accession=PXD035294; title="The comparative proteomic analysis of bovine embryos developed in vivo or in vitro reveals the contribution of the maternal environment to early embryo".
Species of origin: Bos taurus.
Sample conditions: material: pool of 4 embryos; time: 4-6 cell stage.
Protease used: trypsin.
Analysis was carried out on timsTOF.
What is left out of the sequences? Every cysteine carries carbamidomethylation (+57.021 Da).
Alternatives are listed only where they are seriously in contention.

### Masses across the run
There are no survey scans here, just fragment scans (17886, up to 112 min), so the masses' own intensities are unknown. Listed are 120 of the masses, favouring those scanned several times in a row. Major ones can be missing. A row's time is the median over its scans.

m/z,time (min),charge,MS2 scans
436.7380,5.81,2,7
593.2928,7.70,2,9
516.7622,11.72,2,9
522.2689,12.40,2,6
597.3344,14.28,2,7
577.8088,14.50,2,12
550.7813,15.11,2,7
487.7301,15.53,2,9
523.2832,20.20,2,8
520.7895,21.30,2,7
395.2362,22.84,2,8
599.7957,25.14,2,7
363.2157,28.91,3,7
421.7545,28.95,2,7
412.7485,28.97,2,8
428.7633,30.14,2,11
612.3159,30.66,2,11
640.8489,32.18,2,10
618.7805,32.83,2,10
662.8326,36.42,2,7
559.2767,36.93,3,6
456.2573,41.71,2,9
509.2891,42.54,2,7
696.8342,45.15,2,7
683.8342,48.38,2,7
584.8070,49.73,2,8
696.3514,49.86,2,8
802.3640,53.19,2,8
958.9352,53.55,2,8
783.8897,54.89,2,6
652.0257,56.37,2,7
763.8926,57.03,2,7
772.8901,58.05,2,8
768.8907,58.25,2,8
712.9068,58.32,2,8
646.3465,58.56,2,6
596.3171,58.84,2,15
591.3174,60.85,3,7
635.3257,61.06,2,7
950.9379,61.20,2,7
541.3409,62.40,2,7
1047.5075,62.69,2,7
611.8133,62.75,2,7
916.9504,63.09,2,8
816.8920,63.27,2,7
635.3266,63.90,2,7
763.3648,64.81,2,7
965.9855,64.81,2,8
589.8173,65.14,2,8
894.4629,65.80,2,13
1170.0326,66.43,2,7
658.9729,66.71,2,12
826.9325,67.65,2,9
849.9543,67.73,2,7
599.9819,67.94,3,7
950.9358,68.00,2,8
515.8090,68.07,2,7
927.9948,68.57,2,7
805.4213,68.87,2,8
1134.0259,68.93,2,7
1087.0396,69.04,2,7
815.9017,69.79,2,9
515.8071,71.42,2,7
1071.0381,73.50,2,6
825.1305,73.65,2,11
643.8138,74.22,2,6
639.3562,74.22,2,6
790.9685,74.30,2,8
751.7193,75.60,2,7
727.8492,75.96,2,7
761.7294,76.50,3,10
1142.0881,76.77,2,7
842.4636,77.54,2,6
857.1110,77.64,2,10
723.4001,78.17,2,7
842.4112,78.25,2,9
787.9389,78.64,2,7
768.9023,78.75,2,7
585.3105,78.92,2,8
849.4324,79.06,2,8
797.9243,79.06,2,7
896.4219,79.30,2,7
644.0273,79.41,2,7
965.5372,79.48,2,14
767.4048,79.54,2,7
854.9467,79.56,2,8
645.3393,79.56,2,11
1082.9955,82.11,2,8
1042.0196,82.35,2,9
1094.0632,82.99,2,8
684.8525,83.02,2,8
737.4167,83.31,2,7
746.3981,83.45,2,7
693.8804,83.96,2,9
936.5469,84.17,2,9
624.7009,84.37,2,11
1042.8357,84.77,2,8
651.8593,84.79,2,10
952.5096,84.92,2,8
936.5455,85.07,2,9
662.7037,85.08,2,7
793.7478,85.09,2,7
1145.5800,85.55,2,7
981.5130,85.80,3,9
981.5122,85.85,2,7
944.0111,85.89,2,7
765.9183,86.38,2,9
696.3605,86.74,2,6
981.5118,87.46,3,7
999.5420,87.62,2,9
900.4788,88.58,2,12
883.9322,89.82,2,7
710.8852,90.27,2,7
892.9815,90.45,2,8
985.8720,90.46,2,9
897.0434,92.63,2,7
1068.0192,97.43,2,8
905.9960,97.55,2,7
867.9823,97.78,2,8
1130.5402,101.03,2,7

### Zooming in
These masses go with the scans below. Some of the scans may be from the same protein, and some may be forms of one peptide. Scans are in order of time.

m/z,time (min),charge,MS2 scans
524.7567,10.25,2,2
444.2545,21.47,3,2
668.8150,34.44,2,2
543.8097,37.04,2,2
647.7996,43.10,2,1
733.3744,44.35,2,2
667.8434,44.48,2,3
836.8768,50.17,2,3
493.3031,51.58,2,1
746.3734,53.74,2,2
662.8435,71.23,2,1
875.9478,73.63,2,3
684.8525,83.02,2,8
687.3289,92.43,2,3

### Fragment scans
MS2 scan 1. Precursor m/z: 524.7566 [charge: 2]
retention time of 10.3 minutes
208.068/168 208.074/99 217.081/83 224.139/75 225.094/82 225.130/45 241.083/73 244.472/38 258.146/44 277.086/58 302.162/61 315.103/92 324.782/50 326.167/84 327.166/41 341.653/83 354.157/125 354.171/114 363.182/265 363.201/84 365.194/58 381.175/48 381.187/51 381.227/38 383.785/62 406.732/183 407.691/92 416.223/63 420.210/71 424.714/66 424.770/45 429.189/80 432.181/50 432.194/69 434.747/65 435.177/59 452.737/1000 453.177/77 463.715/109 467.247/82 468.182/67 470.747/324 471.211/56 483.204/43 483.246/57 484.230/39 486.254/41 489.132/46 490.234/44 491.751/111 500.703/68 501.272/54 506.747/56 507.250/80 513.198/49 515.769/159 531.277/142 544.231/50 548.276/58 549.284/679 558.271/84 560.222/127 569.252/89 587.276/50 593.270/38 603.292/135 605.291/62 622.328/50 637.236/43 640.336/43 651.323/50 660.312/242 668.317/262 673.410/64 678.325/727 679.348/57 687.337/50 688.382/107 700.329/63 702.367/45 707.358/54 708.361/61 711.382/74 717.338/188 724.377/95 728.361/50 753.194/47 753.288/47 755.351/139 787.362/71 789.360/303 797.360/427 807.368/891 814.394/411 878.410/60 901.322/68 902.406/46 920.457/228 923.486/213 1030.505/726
Match: QLEESVSEK
Match confidence: very strong
Protein: Kinesin family member 4A (KIF4A, A0A3Q1LNN6)
Peaks accounted for: 224.14 is b2-H2O, 258.15 is y2-H2O, 363.18 is y3, 483.20 is b4-NH3, 531.28 is y5-H2O, 549.28 is y5, 569.25 is b5-H2O, 660.31 is y6-H2O, 668.32 is b6-H2O, 678.33 is y6, 755.35 is b7-H2O, 789.36 is y7-H2O, 807.37 is y7, 902.41 is b8, 920.46 is y8

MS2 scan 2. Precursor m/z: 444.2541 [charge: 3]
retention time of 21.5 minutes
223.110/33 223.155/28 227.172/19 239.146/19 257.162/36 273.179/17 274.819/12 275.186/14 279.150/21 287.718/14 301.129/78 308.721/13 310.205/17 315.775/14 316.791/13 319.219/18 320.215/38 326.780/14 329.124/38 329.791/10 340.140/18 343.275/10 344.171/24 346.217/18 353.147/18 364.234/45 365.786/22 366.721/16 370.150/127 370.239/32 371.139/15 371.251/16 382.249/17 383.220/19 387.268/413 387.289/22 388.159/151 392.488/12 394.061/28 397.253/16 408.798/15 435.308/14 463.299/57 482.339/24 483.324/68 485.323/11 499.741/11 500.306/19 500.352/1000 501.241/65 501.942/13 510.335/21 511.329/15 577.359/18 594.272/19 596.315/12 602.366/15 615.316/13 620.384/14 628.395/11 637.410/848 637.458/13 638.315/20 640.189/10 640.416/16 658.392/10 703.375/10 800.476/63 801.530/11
Match: unidentified

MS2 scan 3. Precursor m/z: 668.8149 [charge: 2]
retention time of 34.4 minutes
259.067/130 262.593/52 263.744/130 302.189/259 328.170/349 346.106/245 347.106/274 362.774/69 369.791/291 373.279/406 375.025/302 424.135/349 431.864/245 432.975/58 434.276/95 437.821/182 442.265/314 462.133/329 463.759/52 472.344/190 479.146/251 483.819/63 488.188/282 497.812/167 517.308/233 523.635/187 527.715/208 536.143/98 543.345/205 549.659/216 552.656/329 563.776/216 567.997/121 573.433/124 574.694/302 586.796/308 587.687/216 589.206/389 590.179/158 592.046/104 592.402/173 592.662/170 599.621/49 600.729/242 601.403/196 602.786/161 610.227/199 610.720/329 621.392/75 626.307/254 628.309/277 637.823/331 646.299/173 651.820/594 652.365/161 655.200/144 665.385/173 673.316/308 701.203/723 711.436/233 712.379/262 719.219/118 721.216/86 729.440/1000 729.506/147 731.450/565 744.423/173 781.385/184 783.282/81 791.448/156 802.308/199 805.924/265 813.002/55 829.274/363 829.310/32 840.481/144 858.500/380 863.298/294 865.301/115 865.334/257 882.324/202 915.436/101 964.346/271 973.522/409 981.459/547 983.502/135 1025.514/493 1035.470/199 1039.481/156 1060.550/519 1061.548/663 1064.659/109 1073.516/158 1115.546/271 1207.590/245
Match: EM(ox)SDEEQVLLK
Match confidence: very strong
Protein: Kinesin family member 4A (KIF4A, A0A3Q1LNN6)
Peaks accounted for: 346.11 is b3-H2O, 373.28 is y3, 472.34 is y4, 479.15 is b4, 590.18 is b5-H2O, 711.44 is y6-H2O, 719.22 is b6-H2O, 729.44 is y6, 840.48 is y7-H2O, 858.50 is y7, 865.30 is b7, 964.35 is b8, 973.52 is y8, 1060.55 is y9, 1061.55 is y9 13C, 1207.59 is y10

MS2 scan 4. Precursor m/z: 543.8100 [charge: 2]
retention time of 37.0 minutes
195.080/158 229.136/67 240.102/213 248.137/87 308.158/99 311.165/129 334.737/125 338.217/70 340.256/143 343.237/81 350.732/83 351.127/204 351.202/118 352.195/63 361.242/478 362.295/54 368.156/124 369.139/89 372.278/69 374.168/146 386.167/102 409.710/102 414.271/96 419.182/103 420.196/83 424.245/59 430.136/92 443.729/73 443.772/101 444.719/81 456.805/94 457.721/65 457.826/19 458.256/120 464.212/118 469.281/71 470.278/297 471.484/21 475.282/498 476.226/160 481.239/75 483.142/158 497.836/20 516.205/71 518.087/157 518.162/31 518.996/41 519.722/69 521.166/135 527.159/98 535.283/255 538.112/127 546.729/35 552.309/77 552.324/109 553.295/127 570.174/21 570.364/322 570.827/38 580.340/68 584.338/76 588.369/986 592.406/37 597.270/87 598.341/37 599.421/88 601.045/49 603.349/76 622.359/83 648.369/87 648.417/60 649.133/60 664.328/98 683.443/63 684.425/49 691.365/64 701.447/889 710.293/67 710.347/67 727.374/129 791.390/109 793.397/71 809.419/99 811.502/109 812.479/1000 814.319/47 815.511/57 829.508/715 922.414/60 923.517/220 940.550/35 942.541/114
Match: EQQLLNTLK
Match confidence: very strong
Protein: Kinesin family member 4A (KIF4A, A0A3Q1LNN6)
Peaks accounted for: 229.14 is y4-H2O++, 240.10 is b2-H2O, 343.24 is y3-H2O, 361.24 is y3, 368.16 is b3-H2O, 369.14 is b3-NH3, 386.17 is b3, 458.26 is y4-NH3, 470.28 is y8-H2O++, 475.28 is y4, 481.24 is b4-H2O, 570.36 is y5-H2O, 588.37 is y5, 683.44 is y6-H2O, 684.43 is y6-NH3, 701.45 is y6, 809.42 is b7-H2O, 811.50 is y7-H2O, 812.48 is y7-NH3, 829.51 is y7, 940.55 is y8-NH3

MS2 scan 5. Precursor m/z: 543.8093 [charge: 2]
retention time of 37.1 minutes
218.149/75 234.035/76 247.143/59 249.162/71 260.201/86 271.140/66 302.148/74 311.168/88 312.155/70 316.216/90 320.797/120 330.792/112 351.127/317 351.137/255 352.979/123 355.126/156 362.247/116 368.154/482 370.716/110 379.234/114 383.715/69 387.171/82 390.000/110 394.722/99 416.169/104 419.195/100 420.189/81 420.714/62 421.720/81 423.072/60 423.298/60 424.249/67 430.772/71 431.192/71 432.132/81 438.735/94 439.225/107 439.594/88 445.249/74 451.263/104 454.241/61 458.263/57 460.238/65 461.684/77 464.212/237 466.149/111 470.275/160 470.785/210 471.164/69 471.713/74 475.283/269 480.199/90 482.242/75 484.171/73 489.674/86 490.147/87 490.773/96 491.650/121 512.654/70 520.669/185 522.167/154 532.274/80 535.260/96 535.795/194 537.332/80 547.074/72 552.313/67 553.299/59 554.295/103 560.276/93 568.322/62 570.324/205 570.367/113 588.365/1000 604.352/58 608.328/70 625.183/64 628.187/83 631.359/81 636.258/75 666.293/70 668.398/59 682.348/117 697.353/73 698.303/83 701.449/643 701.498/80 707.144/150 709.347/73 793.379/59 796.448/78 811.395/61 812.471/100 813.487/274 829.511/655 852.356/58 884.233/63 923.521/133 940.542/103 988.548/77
The same precursor as scan 4 and at about the same time. The peaks in common include scan 4's y4, y5, y6 and y7.
Match: EQQLLNTLK
Match confidence: very strong
Protein: Kinesin family member 4A (KIF4A, A0A3Q1LNN6)
Peaks accounted for: 368.15 is b3-H2O, 470.28 is y8-H2O++, 475.28 is y4, 588.37 is y5, 701.45 is y6, 709.35 is b6-NH3, 829.51 is y7, 940.54 is y8-NH3

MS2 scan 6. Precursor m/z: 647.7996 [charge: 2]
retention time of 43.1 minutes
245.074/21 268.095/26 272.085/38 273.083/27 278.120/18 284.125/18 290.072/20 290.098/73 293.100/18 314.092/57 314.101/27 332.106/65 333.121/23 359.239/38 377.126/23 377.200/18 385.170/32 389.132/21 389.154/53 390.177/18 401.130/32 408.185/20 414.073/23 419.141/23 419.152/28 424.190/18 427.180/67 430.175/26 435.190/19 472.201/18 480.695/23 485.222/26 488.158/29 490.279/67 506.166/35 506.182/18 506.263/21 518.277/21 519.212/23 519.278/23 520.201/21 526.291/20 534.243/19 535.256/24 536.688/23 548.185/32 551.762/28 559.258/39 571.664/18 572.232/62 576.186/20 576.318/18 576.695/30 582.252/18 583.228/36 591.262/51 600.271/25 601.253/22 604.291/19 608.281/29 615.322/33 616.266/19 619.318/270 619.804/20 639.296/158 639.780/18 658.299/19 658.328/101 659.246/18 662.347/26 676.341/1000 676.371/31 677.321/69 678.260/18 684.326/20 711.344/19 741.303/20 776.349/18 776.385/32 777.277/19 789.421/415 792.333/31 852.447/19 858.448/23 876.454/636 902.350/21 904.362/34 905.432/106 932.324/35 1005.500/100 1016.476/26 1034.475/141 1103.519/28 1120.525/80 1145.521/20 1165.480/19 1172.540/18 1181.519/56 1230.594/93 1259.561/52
Match: SSDESLGEMALR
Match confidence: very strong
Protein: Cyclin-G1 (CCNI2, E1BC90)
Peaks accounted for: 245.07 is int DE, 272.09 is b3-H2O, 290.10 is b3, 332.11 is int SDE, 359.24 is y3, 401.13 is b4-H2O, 419.14 is b4, 488.16 is b5-H2O, 490.28 is y4, 506.17 is b5, 551.76 is y10-H2O++, 601.25 is b6-H2O, 604.29 is y11++, 619.32 is y5, 639.30 is p-NH3++, 658.33 is y6-H2O, 676.34 is y6, 789.42 is y7, 858.45 is y8-H2O, 876.45 is y8, 1005.50 is y9, 1103.52 is y10-NH3, 1120.53 is y10

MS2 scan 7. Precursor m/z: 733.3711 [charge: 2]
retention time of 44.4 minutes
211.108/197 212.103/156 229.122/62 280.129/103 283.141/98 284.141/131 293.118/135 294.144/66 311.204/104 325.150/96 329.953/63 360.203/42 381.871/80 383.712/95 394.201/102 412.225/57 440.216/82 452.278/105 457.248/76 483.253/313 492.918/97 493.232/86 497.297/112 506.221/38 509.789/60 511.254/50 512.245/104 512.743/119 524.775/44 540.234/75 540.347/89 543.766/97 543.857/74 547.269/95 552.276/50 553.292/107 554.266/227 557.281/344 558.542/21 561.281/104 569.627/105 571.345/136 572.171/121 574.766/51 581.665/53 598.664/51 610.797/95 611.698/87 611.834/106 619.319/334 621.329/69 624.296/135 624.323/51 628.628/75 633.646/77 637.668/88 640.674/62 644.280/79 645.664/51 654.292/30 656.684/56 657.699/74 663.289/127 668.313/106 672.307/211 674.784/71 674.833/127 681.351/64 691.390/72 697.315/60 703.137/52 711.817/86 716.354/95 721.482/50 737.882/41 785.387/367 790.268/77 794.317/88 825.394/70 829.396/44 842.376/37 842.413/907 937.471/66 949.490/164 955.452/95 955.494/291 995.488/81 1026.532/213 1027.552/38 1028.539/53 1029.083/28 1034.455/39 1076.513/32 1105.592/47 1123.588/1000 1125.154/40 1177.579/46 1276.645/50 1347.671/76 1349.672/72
Match: EVNPALGIDCLHK
Match confidence: very strong
Protein: T-complex protein 1 subunit epsilon (CCT5, F1MWD3)
Peaks accounted for: 211.11 is b2-H2O, 212.10 is int NP, 229.12 is b2, 325.15 is b3-H2O, 440.22 is b4, 483.25 is a5, 493.23 is b5-H2O, 511.25 is b5, 553.29 is y10-H2O++, 557.28 is y4, 610.80 is y11-NH3++, 619.32 is y11++, 624.32 is b6, 654.29 is y5-H2O, 672.31 is y5, 681.35 is b7, 785.39 is y6, 825.39 is y7-NH3, 842.41 is y7, 937.47 is y8-H2O, 955.49 is y8, 1026.53 is y9, 1105.59 is y10-H2O, 1123.59 is y10

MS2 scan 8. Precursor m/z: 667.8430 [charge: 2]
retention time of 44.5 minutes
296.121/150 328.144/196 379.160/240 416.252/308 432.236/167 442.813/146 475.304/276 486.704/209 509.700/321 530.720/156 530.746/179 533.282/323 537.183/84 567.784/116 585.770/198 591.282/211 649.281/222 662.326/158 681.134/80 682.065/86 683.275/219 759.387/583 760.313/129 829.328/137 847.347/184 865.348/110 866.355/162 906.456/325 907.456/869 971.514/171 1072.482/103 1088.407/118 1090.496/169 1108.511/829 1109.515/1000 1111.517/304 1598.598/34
Match: LISDFPETTSPK
Match confidence: strong
Protein: Kininogen-1 (KNG1, P01044) (or a close relative)
Peaks accounted for: 662.33 is y6, 759.39 is y7, 906.46 is y8, 1090.50 is y10-H2O, 1108.51 is y10, 1109.52 is y10 13C

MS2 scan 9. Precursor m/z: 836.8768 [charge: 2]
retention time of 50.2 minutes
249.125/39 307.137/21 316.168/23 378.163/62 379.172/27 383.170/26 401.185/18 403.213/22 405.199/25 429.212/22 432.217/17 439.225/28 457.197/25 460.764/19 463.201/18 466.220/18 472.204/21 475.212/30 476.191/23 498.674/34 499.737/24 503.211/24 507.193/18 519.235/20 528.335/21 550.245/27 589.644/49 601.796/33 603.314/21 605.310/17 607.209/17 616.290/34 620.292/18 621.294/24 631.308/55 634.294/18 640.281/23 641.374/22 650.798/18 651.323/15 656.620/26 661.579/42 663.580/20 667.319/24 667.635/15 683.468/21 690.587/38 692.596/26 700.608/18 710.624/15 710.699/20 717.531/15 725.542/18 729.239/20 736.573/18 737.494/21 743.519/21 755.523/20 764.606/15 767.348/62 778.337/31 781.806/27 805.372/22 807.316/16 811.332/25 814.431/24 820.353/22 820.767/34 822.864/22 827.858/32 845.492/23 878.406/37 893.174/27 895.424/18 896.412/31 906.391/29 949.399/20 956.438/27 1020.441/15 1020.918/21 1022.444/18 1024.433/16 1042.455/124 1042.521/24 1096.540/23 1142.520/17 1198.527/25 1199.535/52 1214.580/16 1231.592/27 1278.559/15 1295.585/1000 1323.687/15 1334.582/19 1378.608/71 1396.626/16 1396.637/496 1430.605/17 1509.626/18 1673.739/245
Match: FETPGVM(ox)QFTNEEK
Match confidence: very strong
Protein: 2-oxoglutarate dehydrogenase complex component E1 (OGDH, Q148N0)
Peaks accounted for: 249.13 is a2, 378.16 is b3, 401.19 is int PGVM(ox), 405.20 is y3, 457.20 is b4-H2O, 475.21 is b4, 519.24 is y4, 620.29 is y5, 631.31 is b6, 767.35 is y6, 778.34 is b7, 827.86 is p-H2O++, 878.41 is y7-NH3, 895.42 is y7, 906.39 is b8, 1024.43 is y8-H2O, 1042.46 is y8, 1198.53 is y10, 1231.59 is y11-CH4SO, 1278.56 is y11-NH3, 1295.59 is y11, 1378.61 is y12-H2O, 1396.64 is y12, 1509.63 is b13-NH3

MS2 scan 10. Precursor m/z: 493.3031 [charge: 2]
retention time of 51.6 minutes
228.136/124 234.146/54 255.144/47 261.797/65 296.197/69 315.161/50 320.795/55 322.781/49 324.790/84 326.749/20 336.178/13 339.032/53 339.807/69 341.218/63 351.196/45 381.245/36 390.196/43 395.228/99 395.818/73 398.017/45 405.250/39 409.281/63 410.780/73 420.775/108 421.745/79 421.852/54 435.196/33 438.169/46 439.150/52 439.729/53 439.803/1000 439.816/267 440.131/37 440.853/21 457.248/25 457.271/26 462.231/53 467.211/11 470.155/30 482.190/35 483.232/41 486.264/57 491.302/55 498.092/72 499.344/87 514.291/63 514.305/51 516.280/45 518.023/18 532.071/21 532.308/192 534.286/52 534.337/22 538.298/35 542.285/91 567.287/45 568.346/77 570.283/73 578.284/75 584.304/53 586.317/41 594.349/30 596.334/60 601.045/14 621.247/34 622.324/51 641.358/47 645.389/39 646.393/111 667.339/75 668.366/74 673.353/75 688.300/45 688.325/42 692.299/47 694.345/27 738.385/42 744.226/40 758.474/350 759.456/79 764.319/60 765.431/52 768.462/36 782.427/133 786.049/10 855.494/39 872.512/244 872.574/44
Match: LNLLQVASK
Match confidence: very strong
Protein: Kinesin family member 4A (KIF4A, A0A3Q1LNN6)
Peaks accounted for: 228.14 is b2, 234.15 is y2, 341.22 is b3, 514.31 is y5-H2O, 532.31 is y5, 645.39 is y6, 758.47 is y7, 855.49 is y8-NH3, 872.51 is y8

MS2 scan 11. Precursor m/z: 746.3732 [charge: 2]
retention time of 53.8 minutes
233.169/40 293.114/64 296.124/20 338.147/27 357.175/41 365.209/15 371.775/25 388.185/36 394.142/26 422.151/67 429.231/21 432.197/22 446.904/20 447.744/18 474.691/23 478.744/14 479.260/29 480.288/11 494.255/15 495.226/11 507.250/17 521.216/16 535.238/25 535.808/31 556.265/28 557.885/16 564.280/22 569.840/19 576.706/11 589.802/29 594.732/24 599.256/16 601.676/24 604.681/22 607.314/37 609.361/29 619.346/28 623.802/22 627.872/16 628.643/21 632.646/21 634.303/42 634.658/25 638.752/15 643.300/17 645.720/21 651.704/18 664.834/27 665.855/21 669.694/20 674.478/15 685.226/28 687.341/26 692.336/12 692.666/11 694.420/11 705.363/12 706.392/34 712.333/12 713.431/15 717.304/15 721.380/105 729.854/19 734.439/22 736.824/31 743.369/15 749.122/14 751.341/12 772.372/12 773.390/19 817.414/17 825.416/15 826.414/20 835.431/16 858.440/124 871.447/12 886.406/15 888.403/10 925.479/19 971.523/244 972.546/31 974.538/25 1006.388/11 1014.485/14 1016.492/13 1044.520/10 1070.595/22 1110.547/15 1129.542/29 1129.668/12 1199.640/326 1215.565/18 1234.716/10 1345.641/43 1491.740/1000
Match: YEEVLHNLEFAK
Match confidence: very strong
Protein: Caprin family member 2 (CAPRIN2, A0A3Q1MWB6)
Peaks accounted for: 293.11 is b2, 357.18 is int NLE, 365.21 is y3, 422.15 is b3, 479.26 is int EVLH, 494.26 is y4, 521.22 is b4, 535.81 is y9++, 564.28 is b9++, 634.30 is b5, 664.83 is y11++, 721.38 is y6, 858.44 is y7, 971.52 is y8, 1070.60 is y9, 1199.64 is y10, 1345.64 is b11, 1491.74 is p

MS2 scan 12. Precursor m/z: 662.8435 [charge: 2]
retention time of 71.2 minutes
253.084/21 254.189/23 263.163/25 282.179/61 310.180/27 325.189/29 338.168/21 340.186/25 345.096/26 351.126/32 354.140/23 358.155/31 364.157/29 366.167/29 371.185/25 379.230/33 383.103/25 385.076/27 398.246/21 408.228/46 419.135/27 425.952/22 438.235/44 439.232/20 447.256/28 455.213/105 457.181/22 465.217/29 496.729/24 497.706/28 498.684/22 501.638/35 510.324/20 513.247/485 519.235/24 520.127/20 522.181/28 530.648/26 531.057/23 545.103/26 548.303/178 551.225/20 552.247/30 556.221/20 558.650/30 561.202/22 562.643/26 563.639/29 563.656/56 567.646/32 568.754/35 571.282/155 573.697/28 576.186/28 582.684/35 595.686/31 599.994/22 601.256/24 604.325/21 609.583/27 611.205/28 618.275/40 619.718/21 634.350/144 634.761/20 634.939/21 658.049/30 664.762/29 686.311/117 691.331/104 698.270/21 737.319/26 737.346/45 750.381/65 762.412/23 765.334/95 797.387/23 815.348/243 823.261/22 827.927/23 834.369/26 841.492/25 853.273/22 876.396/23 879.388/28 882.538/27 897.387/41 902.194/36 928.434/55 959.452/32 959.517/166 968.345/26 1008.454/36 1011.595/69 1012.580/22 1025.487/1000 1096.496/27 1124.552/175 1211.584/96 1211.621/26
Match: ISVPIEDYFNK
Match confidence: very strong
Protein: Origin recognition complex subunit 3 (ORC3, Q32PJ3)
Peaks accounted for: 282.18 is b3-H2O, 340.19 is int PIE, 358.16 is int IED, 379.23 is b4-H2O, 455.21 is int PIED, 510.32 is b5, 513.25 is y8++, 571.28 is y4, 618.28 is int PIEDY, 686.31 is y5, 815.35 is y6, 928.43 is y7, 1008.45 is y8-NH3, 1025.49 is y8, 1124.55 is y9, 1211.58 is y10

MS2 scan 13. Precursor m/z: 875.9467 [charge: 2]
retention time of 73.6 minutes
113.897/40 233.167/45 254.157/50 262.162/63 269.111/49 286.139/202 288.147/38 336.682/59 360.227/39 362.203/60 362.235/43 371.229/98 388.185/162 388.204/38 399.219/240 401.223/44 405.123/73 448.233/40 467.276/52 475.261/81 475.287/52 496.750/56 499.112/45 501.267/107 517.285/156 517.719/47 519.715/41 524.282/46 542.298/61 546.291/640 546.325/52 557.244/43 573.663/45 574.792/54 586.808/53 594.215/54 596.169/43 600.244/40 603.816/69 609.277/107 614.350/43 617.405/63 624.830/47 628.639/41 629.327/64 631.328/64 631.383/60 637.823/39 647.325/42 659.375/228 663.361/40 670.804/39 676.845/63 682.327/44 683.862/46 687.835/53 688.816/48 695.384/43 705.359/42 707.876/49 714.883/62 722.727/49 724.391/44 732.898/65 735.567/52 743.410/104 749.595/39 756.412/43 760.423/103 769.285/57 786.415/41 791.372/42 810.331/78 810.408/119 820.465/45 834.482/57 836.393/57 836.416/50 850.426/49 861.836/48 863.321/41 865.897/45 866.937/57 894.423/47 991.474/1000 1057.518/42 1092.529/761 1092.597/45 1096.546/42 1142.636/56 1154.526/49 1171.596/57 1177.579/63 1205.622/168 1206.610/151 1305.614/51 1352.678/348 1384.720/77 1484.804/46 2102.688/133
Match: ADVLFITPREPGSVSY
Match confidence: very strong
Protein: Nicastrin (NCSTN, A0A3Q1MDC6)
Peaks accounted for: 269.11 is y2, 286.14 is b3, 360.23 is int VLF, 371.23 is a4, 399.22 is b4, 475.29 is int LFIT, 546.29 is b5, 609.28 is y6, 631.38 is a6, 659.38 is b6, 676.85 is y12++, 683.86 is b13-NH3++, 724.39 is y13-H2O++, 732.90 is b14-H2O++, 760.42 is b7, 866.94 is p-H2O++, 894.42 is y8, 991.47 is y9, 1092.53 is y10, 1142.64 is b10, 1205.62 is y11, 1352.68 is y12

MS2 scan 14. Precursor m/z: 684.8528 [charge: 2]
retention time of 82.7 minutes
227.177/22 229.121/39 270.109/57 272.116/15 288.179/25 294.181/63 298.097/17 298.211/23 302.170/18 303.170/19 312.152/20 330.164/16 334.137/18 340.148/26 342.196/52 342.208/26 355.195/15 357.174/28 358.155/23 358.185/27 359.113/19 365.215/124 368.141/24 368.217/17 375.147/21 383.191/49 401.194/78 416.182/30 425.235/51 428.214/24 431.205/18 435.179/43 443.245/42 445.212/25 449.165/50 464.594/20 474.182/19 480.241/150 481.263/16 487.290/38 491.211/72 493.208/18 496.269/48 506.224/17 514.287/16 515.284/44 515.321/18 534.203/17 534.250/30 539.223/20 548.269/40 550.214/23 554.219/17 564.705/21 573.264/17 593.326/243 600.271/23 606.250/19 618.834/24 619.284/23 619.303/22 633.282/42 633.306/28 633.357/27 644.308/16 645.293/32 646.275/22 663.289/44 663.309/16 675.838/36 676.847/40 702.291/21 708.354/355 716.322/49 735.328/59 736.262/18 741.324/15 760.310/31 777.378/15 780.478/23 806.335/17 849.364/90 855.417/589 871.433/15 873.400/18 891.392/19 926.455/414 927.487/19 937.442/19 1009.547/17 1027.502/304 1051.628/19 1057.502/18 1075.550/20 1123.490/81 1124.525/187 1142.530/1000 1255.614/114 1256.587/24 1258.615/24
Match: LLDTAFDLDAFK
Match confidence: very strong
Protein: 2-oxoglutarate dehydrogenase complex component E1 (OGDH, Q148N0)
Peaks accounted for: 227.18 is b2, 294.18 is y2, 312.15 is int LDT-H2O, 330.16 is int LDT, 334.14 is int AFD, 342.21 is b3, 365.22 is y3, 425.24 is b4-H2O, 428.21 is y7++, 443.25 is b4, 480.24 is y4, 491.21 is int FDLD, 496.27 is b5-H2O, 514.29 is b5, 593.33 is y5, 619.30 is y11-H2O++, 675.84 is p-H2O++, 708.35 is y6, 855.42 is y7, 926.46 is y8, 1027.50 is y9, 1057.50 is b10-H2O, 1124.53 is y10-H2O, 1142.53 is y10, 1255.61 is y11

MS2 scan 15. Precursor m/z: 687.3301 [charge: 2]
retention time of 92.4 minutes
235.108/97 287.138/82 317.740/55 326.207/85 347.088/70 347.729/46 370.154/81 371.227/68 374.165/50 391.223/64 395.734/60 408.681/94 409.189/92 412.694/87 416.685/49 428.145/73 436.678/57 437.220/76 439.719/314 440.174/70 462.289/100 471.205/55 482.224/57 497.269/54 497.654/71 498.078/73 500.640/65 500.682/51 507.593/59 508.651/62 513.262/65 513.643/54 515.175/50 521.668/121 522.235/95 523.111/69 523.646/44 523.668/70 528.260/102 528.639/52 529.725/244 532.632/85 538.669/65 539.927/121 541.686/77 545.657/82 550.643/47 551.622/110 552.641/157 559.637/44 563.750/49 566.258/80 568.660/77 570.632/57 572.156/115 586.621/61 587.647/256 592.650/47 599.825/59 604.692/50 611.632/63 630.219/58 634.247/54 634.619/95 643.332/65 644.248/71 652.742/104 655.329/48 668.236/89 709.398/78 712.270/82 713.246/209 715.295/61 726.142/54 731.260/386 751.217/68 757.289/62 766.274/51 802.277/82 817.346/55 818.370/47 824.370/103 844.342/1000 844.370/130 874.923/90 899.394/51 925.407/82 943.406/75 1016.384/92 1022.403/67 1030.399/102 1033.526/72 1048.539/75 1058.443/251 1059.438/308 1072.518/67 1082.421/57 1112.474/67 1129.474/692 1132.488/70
Match: ESHDFDLVDALL
Match confidence: strong
Protein: Kininogen-1 (KNG1, P01044) (or a close relative)
Peaks accounted for: 529.73 is b9++, 713.25 is b6-H2O, 731.26 is b6, 844.34 is b7, 925.41 is b8-H2O, 943.41 is b8, 1058.44 is b9, 1059.44 is b9 13C, 1129.47 is b10

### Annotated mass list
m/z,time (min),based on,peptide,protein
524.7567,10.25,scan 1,QLEESVSEK,KIF4A
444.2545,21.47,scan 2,unassigned,-
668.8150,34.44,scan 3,EM(ox)SDEEQVLLK,KIF4A
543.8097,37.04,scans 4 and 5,EQQLLNTLK,KIF4A
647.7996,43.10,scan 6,SSDESLGEMALR,CCNI2
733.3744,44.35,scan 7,EVNPALGIDCLHK,CCT5
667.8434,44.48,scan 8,LISDFPETTSPK,KNG1 (or a close relative)
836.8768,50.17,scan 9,FETPGVM(ox)QFTNEEK,OGDH
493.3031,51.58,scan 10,LNLLQVASK,KIF4A
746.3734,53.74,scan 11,YEEVLHNLEFAK,CAPRIN2
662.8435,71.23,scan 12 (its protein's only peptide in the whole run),ISVPIEDYFNK,ORC3 (rests on one peptide)
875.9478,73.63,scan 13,ADVLFITPREPGSVSY,NCSTN
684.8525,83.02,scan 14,LLDTAFDLDAFK,OGDH
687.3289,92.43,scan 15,ESHDFDLVDALL,KNG1 (or a close relative)

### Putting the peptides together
- Scans 1, 3, 4, 5 and 10: 4 peptides of Kinesin family member 4A (KIF4A, A0A3Q1LNN6). These scans cover residues 948-965, 996-1004 and 1172-1182 of its 1235 residues.
- Scans 8 and 15: 2 peptides of Kininogen-1 (KNG1, P01044). These scans cover residues 579-590 and 610-621 of its 621 residues. Each could also come from a close relative.
- Scans 9 and 14: 2 peptides of 2-oxoglutarate dehydrogenase complex component E1 (OGDH, Q148N0). These scans cover residues 238-251 and 1009-1020 of its 1023 residues.